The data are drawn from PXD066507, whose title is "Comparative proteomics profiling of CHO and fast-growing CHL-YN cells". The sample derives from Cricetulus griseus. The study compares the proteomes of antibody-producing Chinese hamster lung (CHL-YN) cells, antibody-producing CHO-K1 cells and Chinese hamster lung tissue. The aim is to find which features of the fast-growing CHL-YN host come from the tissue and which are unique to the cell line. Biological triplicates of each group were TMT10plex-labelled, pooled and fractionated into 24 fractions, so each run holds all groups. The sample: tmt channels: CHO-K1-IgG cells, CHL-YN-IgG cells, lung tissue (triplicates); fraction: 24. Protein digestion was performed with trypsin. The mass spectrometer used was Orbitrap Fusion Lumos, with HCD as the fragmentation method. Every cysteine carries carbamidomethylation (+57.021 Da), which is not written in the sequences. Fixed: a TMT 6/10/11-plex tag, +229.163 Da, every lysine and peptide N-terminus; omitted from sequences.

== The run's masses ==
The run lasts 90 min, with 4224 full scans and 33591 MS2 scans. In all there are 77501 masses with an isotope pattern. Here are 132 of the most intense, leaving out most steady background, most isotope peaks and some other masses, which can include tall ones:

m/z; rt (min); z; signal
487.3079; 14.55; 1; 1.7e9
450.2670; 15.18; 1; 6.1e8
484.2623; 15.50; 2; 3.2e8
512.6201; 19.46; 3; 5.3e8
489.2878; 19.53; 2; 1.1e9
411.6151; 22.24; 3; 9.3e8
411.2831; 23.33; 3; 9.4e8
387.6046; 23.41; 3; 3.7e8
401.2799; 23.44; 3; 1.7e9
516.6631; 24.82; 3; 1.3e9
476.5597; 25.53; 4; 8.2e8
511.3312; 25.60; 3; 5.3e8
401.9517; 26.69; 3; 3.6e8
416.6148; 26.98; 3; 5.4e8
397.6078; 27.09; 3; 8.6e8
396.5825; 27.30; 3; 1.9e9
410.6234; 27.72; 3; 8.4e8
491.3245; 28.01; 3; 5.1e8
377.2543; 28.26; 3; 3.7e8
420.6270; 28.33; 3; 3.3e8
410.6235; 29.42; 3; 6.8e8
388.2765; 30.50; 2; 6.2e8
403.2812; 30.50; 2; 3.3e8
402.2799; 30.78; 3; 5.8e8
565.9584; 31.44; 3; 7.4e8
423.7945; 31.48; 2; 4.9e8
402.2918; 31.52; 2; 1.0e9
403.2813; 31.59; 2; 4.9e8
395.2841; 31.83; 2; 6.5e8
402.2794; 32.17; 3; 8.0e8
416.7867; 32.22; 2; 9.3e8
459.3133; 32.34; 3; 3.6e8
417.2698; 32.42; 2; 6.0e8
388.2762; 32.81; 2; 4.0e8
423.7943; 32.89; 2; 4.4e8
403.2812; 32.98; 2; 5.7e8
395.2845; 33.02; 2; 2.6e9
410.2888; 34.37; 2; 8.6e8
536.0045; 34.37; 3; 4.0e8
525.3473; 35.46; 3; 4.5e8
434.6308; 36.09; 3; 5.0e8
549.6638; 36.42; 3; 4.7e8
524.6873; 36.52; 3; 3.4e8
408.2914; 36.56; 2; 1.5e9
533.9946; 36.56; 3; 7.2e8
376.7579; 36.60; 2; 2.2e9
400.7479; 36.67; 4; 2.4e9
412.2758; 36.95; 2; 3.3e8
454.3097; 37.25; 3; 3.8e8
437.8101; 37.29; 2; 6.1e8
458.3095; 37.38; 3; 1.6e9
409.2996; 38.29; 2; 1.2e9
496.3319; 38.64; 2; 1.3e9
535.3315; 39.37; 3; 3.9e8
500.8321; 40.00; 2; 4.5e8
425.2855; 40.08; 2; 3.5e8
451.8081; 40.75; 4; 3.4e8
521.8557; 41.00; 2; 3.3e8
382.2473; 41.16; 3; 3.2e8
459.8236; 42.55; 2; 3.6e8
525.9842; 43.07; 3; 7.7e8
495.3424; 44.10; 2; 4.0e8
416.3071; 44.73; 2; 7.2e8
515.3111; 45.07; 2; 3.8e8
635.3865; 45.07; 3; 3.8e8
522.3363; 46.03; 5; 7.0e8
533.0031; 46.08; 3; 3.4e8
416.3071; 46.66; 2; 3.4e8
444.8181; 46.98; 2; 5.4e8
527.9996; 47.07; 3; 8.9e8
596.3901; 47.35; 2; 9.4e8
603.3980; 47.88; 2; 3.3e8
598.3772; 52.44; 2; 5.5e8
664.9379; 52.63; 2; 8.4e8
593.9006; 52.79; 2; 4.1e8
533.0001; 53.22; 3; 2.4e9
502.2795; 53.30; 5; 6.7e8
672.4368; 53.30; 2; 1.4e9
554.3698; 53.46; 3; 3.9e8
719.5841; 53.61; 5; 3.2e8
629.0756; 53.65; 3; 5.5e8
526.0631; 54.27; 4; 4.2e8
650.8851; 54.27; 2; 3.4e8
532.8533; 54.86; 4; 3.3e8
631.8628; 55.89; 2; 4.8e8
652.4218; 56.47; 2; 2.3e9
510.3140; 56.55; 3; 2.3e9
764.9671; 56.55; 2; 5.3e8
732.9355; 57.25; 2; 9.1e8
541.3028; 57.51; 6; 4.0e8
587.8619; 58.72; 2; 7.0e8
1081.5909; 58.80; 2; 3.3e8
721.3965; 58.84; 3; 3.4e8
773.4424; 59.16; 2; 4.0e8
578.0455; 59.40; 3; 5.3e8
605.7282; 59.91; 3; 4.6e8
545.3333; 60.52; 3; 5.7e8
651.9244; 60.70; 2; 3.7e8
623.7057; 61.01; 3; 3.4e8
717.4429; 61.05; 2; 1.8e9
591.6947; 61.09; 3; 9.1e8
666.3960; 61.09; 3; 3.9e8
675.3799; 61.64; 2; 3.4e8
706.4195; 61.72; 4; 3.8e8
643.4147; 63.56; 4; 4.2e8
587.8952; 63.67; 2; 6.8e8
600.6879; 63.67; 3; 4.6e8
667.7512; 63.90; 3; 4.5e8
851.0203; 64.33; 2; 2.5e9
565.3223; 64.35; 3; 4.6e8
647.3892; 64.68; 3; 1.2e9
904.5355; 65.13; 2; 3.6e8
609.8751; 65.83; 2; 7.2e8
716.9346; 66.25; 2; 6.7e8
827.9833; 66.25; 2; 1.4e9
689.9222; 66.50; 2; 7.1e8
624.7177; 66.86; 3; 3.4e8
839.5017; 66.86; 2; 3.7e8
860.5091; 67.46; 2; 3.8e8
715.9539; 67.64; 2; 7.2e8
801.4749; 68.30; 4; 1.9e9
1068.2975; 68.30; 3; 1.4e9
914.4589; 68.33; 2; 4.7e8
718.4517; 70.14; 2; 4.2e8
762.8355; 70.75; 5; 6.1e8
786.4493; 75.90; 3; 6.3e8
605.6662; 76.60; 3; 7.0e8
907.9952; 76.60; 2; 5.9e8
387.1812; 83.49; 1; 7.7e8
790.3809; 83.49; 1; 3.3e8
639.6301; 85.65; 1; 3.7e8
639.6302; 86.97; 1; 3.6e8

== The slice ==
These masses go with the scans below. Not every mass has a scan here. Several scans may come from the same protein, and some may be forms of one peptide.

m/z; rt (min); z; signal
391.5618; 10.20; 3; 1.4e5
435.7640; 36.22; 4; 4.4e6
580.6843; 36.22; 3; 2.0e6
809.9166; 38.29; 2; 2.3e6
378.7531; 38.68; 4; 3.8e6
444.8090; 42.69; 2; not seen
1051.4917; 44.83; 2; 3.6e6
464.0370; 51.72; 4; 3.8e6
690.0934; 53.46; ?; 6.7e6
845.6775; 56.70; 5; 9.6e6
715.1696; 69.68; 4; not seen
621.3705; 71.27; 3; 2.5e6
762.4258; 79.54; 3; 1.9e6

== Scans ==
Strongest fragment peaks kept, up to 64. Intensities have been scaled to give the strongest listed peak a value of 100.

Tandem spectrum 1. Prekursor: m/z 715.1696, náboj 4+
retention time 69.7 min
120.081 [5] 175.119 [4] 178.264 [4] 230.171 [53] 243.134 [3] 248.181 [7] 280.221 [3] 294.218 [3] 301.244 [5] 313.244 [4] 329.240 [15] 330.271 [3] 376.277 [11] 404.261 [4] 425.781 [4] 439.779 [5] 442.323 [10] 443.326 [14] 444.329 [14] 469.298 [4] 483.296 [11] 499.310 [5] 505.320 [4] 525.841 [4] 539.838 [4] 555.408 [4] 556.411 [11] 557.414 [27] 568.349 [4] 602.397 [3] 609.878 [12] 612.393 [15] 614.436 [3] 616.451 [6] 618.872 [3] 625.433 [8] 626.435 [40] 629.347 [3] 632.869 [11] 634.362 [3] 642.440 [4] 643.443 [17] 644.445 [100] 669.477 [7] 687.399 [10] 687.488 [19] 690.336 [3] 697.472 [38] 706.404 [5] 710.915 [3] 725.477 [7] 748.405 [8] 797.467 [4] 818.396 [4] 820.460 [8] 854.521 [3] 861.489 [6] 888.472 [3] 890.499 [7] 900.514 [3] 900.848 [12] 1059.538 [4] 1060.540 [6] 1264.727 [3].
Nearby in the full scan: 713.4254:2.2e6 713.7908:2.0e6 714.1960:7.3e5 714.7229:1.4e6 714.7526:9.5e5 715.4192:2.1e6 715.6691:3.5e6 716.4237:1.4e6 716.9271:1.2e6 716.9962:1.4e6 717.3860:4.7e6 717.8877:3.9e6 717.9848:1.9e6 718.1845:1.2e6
Assignment: KYGASIGEFLDKLNEEK - 0.99
Source protein: ATP synthase subunit b (Atp5pb, A0A8C2M2B3)
Interpreted peaks: 376.277 [y1], 505.320 [y2], 634.362 [y3], 748.405 [y4], 861.489 [y5], 609.878 [y6++], 797.467 [y9++], 890.499 [y11++], 294.218 [b1++], 404.261 [b3++], 439.779 [b4++], 483.296 [b5++], 539.838 [b6++], 568.349 [b7++], 1264.727 [b8], 632.869 [b8++], 706.404 [b9++], 820.460 [b11++], 710.915 [p-NH3++++], 120.081 [immonium F], 230.171 [intact tag]

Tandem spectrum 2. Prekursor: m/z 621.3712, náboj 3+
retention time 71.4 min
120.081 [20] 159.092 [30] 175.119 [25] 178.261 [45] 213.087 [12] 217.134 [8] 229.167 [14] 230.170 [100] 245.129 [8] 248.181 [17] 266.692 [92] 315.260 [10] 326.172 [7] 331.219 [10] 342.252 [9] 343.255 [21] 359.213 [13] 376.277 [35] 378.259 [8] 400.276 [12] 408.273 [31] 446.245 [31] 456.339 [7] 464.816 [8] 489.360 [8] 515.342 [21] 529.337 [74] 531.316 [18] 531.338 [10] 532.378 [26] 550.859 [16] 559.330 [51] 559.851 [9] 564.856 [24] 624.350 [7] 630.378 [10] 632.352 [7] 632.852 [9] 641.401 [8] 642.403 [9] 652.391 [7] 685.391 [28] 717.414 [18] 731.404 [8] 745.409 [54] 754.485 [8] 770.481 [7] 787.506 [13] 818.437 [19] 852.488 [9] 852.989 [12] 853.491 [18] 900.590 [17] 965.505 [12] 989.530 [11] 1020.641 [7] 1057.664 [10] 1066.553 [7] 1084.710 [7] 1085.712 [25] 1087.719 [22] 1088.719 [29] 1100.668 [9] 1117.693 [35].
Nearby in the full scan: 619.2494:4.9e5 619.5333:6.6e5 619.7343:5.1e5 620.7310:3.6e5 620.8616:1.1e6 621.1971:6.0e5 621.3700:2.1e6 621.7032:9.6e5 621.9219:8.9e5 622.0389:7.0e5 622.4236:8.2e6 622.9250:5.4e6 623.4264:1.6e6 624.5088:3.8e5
Assignment: ESLWPFLIDKR - 0.99
Source protein: Methionine adenosyltransferase 2 subunit beta (I79_007221, G3H9Y8)
Interpreted peaks: 175.119 [y1], 532.378 [y2], 266.692 [y2++], 1020.641 [y6], 1117.693 [y7], 652.391 [y8++], 359.213 [b1], 446.245 [b2], 559.330 [b3], 745.409 [b4], 989.530 [b6], 630.378 [y3-NH3], 1100.668 [y7-NH3], 331.219 [a1], 531.338 [a3], 717.414 [a4], 120.081 [immonium F], 159.092 [immonium W], 230.170 [intact tag]

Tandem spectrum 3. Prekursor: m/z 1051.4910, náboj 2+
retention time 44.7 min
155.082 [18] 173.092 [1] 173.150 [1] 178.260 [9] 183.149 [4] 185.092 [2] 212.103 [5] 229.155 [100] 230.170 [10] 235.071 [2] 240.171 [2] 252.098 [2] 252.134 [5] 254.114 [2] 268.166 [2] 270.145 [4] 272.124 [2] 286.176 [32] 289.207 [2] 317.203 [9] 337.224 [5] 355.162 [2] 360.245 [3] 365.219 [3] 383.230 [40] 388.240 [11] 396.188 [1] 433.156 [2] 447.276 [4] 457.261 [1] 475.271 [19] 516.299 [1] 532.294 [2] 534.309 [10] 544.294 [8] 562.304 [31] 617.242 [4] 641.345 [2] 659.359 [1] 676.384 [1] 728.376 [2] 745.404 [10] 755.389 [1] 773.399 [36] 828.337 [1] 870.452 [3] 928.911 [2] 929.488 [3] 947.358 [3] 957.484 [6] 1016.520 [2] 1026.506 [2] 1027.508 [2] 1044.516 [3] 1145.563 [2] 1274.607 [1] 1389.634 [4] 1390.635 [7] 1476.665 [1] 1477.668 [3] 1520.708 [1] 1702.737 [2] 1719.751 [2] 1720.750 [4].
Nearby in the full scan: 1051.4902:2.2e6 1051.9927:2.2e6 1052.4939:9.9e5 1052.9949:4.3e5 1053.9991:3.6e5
Assignment: SASSPNPSSTEDSAGDPGPL - 0.99
Source protein: BAG family molecular chaperone regulator 3 (Bag3, G3ICC2)
Interpreted peaks: 229.155 [y2], 286.176 [y3], 383.230 [y4], 317.203 [b1], 388.240 [b2], 475.271 [b3], 562.304 [b4], 659.359 [b5], 773.399 [b6], 870.452 [b7], 957.484 [b8], 1044.516 [b9], 1145.563 [b10], 1274.607 [b11], 1389.634 [b12], 1476.665 [b13], 1719.751 [b16], 268.166 [y3-H2O], 365.219 [y4-H2O], 457.261 [b3-H2O], 544.294 [b4-H2O], 641.345 [b5-H2O], 755.389 [b6-H2O], 1026.506 [b9-H2O], 1702.737 [b16-NH3], 289.207 [a1], 360.245 [a2], 447.276 [a3], 534.309 [a4], 745.404 [a6], 929.488 [a8], 1016.520 [a9], 155.082 [internal PG], 185.092 [internal SP], 212.103 [internal PN], 252.134 [internal PGP], 254.114 [internal SSP-H2O], 272.124 [internal SSP], 396.188 [internal SPNP], 433.156 [internal STED], 617.242 [internal PSSTED], 230.170 [intact tag], 1027.508 [b9-H2O isotope]

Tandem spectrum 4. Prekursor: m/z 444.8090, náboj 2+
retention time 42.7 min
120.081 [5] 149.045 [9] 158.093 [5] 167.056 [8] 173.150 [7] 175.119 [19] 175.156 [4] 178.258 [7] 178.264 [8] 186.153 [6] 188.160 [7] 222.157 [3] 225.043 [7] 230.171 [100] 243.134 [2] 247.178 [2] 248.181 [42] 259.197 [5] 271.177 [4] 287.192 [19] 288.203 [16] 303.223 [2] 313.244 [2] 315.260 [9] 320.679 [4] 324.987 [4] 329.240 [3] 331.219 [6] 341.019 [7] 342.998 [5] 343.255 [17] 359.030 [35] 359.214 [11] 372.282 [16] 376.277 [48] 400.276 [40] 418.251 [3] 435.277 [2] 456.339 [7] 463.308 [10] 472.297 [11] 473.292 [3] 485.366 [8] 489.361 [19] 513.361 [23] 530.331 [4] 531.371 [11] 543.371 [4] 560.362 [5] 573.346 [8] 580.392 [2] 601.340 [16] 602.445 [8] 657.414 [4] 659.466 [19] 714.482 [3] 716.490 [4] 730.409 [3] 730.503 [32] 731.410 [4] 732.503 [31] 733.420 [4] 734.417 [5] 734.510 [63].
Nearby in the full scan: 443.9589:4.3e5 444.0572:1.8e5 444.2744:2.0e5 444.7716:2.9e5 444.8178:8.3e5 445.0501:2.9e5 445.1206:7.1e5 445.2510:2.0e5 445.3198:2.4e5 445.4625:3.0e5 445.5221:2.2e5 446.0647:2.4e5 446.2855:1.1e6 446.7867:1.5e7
Assignment: no reliable match

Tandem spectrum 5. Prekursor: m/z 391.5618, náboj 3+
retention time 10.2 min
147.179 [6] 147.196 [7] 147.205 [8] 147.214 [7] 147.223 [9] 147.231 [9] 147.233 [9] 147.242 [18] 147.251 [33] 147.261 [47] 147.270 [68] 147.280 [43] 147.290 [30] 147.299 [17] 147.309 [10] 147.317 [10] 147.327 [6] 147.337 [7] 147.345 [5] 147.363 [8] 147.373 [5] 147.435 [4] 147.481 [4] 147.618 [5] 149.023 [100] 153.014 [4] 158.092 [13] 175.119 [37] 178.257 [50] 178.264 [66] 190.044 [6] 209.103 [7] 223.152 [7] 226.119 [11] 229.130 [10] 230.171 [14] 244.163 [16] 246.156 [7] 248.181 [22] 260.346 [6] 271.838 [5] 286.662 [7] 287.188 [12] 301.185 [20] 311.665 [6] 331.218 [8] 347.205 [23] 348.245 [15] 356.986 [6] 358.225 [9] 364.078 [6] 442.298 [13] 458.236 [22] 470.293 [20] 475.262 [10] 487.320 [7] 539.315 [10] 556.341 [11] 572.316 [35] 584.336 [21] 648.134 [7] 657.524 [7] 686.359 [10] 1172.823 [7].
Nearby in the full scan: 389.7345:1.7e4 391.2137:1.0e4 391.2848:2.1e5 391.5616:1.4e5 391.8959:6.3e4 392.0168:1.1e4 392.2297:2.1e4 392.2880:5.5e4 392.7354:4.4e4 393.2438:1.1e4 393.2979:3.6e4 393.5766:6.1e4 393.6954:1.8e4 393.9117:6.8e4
Assignment: no peptide assigned

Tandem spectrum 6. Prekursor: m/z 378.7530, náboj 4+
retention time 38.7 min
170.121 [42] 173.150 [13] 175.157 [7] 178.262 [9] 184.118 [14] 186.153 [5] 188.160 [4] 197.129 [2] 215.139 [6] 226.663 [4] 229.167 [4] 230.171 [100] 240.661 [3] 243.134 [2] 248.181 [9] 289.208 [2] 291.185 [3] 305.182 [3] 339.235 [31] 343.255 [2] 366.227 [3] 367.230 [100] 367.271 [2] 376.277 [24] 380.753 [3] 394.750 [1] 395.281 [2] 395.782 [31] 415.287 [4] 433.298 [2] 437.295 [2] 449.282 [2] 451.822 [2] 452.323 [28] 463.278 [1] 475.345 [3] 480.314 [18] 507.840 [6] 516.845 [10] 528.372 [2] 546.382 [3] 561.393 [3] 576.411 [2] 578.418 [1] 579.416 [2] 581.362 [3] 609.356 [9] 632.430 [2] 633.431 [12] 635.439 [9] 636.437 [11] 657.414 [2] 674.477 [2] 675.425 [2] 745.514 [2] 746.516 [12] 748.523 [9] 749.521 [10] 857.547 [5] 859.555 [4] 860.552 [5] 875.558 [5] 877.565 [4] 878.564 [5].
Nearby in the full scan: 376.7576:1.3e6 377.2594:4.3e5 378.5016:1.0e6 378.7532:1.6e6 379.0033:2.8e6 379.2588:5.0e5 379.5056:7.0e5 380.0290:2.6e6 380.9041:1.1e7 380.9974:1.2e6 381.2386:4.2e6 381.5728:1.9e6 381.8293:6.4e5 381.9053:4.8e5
Assignment: HLELGKK - 0.99
Source protein: DnaJ homolog subfamily C member 3 (Dnajc3, A0A8C2MIN1)
Interpreted peaks: 376.277 [y1], 367.271 [y2++], 395.782 [y3++], 452.323 [y4++], 516.845 [y5++], 367.230 [b1], 184.118 [b1++], 480.314 [b2], 240.661 [b2++], 609.356 [b3], 305.182 [b3++], 507.840 [y5-H2O++], 339.235 [a1], 581.362 [a3], 215.139 [internal LE-CO], 243.134 [internal LE], 415.287 [internal GK], 528.372 [internal LGK], 657.414 [internal ELGK], 230.171 [intact tag]

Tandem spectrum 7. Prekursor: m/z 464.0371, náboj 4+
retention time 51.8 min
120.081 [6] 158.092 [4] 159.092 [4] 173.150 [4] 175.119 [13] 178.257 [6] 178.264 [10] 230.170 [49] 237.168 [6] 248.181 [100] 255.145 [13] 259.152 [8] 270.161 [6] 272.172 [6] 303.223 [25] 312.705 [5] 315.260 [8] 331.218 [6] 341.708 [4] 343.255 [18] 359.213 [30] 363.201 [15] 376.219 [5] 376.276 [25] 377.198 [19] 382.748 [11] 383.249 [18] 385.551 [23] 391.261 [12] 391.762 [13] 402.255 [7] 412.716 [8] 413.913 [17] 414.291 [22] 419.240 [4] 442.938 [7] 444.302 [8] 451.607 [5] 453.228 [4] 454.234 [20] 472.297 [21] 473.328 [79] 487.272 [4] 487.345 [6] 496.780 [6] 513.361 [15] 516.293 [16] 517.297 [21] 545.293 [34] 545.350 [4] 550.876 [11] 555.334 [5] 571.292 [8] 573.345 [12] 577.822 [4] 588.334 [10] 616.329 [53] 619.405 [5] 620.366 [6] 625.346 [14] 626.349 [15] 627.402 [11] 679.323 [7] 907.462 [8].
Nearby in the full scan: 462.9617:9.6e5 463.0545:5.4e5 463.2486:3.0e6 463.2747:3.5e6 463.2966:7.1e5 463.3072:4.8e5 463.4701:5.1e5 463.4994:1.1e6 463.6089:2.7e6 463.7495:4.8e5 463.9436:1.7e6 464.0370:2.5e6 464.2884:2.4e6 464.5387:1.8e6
Assignment: no peptide assigned

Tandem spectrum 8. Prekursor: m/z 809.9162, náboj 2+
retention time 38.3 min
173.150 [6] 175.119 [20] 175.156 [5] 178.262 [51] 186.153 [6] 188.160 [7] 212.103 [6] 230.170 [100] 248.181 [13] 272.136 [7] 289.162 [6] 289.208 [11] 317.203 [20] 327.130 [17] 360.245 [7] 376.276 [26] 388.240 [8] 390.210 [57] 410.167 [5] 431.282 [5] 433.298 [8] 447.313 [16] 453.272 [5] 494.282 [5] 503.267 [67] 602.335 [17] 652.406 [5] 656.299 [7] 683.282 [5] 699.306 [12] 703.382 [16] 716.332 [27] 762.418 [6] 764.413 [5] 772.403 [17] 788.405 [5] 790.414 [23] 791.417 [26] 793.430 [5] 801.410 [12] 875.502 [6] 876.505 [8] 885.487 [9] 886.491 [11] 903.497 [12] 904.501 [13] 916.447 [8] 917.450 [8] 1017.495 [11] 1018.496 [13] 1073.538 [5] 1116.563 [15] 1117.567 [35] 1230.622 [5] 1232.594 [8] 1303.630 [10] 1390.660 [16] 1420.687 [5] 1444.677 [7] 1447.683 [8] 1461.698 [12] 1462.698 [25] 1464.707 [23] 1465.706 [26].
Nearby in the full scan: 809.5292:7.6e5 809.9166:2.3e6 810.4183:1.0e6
Assignment: SADVTSLPGGDTNR - 0.99
Source protein: Phosphatidylinositol 4-phosphate 3-kinase C2 domain-containing subunit alpha (Pik3c2a, A0A8C2LR00)
Interpreted peaks: 175.119 [y1], 289.162 [y2], 390.210 [y3], 716.332 [y7], 916.447 [y9], 1017.495 [y10], 1116.563 [y11], 317.203 [b1], 388.240 [b2], 503.267 [b3], 602.335 [b4], 703.382 [b5], 790.414 [b6], 903.497 [b7], 272.136 [y2-NH3], 699.306 [y7-NH3], 772.403 [b6-H2O], 885.487 [b7-H2O], 289.208 [a1], 360.245 [a2], 762.418 [a6], 875.502 [a7], 212.103 [internal PGG], 327.130 [internal PGGD], 230.170 [intact tag], 904.501 [b7 isotope], 917.450 [y9 isotope], 1018.496 [y10 isotope]

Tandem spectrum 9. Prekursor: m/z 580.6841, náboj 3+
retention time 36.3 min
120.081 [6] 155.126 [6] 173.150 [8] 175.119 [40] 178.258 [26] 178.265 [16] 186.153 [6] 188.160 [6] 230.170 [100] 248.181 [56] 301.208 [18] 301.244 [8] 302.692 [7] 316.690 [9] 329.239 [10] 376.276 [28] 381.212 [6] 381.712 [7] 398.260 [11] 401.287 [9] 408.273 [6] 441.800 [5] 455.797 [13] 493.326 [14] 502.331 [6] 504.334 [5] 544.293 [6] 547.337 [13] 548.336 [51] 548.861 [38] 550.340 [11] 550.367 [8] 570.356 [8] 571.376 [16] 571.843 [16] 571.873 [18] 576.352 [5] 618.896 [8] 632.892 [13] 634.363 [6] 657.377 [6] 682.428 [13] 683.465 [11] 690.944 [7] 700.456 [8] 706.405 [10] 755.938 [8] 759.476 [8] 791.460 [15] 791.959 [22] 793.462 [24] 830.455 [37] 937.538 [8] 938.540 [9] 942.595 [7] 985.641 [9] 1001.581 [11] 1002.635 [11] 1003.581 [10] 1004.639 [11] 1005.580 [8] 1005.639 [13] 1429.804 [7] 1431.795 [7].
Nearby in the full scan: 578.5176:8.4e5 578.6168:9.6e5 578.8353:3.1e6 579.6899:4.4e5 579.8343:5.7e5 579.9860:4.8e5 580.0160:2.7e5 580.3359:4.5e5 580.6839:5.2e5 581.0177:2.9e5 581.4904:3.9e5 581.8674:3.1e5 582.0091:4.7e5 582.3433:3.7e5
Assignment: VSHKPSGLVMAR - 0.99
Source protein: Dual specificity mitogen-activated protein kinase kinase 1 (MAP2K1, Q63980)
Interpreted peaks: 175.119 [y1], 830.455 [y8], 706.405 [y11++], 329.239 [b1], 455.797 [b4++], 576.352 [b7++], 632.892 [b8++], 682.428 [b9++], 398.260 [b2-H2O], 301.244 [a1], 230.170 [intact tag]

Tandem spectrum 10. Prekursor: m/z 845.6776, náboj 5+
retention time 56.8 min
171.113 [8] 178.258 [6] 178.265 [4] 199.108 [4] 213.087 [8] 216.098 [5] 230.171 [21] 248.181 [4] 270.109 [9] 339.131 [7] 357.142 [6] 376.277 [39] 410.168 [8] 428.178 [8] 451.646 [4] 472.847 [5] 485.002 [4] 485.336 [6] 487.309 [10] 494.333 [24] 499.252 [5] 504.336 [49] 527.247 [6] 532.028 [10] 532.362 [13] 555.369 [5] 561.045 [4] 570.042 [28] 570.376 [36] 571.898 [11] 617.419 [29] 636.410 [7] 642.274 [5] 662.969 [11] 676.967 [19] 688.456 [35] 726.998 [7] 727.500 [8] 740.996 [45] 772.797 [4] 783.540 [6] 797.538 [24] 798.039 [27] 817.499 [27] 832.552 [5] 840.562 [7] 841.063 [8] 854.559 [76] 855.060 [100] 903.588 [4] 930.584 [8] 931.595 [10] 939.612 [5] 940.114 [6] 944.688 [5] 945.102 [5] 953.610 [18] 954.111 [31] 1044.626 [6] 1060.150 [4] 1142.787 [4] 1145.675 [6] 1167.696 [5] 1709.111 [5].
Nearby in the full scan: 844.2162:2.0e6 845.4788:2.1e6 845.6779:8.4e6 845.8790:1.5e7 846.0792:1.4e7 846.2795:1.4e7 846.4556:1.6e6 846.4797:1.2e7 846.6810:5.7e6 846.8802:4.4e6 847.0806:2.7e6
Assignment: KKPTPIQLN[Deamidated]PTPDGSAVNGTSSAETNLEALQK - 0.50 / KKPTPIQLNPTPDGSAVN[Deamidated]GTSSAETNLEALQK - 0.45
Source protein: Dual specificity mitogen-activated protein kinase kinase 1 (MAP2K1, Q63980)
Interpreted peaks (best match): 376.277 [y1], 504.336 [y2], 617.419 [y3], 688.456 [y4], 817.499 [y5], 930.584 [y6], 1044.626 [y7], 1145.675 [y8], 944.688 [b2], 472.847 [b2++], 1142.787 [b4], 571.898 [b4++], 676.967 [b6++], 451.646 [b6+++], 740.996 [b7++], 494.333 [b7+++], 797.538 [b8++], 532.028 [b8+++], 1709.111 [b9], 954.111 [b11++], 636.410 [b11+++], 1060.150 [b13++], 1167.696 [b16++], 487.309 [y2-NH3], 945.102 [b11-H2O++], 171.113 [internal AV], 199.108 [internal PT], 213.087 [internal N[Deamidated]P], 216.098 [internal TN], 270.109 [internal PDG], 357.142 [internal PDGS], 428.178 [internal PDGSA], 527.247 [internal PDGSAV], 230.171 [intact tag], 532.362 [b8+++ isotope], 798.039 [b8++ isotope]

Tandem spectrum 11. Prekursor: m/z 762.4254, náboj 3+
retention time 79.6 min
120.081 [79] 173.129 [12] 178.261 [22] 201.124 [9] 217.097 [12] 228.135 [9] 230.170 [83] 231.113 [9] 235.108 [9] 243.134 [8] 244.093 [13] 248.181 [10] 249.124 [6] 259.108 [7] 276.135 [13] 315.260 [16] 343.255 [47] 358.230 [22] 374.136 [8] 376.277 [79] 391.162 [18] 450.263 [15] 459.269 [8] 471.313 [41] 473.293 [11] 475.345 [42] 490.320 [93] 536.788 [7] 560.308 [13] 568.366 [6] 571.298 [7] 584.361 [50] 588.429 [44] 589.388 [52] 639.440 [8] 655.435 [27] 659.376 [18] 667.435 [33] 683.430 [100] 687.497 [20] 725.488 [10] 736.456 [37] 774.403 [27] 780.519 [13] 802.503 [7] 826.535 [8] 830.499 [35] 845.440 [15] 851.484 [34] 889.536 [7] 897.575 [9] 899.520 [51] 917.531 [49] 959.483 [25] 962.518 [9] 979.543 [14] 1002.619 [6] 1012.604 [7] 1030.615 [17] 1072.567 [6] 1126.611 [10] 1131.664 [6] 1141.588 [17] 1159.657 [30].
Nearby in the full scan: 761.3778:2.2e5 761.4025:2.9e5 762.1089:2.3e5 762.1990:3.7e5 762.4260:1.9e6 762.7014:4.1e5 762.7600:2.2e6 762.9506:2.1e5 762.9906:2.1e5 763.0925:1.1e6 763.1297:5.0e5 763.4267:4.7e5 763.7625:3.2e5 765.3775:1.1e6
Assignment: LPSGVFSLEFQDFVNK - 0.99
Source protein: Dual specificity mitogen-activated protein kinase kinase 1 (MAP2K1, Q63980)
Interpreted peaks: 376.277 [y1], 490.320 [y2], 589.388 [y3], 736.456 [y4], 851.484 [y5], 979.543 [y6], 1126.611 [y7], 343.255 [b1], 584.361 [b4], 683.430 [b5], 830.499 [b6], 917.531 [b7], 1030.615 [b8], 1159.657 [b9], 473.293 [y2-NH3], 962.518 [y6-NH3], 899.520 [b7-H2O], 1012.604 [b8-H2O], 315.260 [a1], 655.435 [a5], 802.503 [a6], 889.536 [a7], 1002.619 [a8], 1131.664 [a9], 173.129 [internal SL-CO], 201.124 [internal SL], 217.097 [internal FS-H2O], 235.108 [internal FS], 243.134 [internal LE], 244.093 [internal QD], 276.135 [internal FQ], 391.162 [internal FQD], 120.081 [immonium F], 230.170 [intact tag]
Apparently also in the isolation window: GCIVDANLSVLNLVIVK (3+, m/z 762.46): 475.345 [y2], 560.308 [b3], 588.429 [y3], 659.376 [b4], 687.497 [y4], 774.403 [b5], 845.440 [b6], 959.483 [b7], 1072.567 [b8]

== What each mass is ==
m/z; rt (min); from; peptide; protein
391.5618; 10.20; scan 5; unknown; -
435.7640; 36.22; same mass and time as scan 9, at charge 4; VSHKPSGLVMAR; MAP2K1
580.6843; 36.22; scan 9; VSHKPSGLVMAR; MAP2K1
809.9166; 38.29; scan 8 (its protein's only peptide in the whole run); SADVTSLPGGDTNR; Pik3c2a (rests on one peptide)
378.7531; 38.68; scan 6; HLELGKK; Dnajc3
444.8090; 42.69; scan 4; unknown; -
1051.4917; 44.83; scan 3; SASSPNPSSTEDSAGDPGPL; Bag3
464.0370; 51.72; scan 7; unknown; -
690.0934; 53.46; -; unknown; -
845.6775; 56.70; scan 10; KKPTPIQLN[Deamidated]PTPDGSAVNGTSSAETNLEALQK (site uncertain); MAP2K1
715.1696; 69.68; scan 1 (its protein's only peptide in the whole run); KYGASIGEFLDKLNEEK; Atp5pb (rests on one peptide)
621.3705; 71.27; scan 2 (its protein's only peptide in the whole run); ESLWPFLIDKR; Methionine adenosyltransferase 2 subunit beta (G3H9Y8) (rests on one peptide)
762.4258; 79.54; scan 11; LPSGVFSLEFQDFVNK; MAP2K1

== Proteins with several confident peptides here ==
- Scans 9, 10 and 11: 3 peptides of Dual specificity mitogen-activated protein kinase kinase 1 (MAP2K1, Q63980). These scans cover residues 4-35, 85-96 and 325-340 of its 393 residues.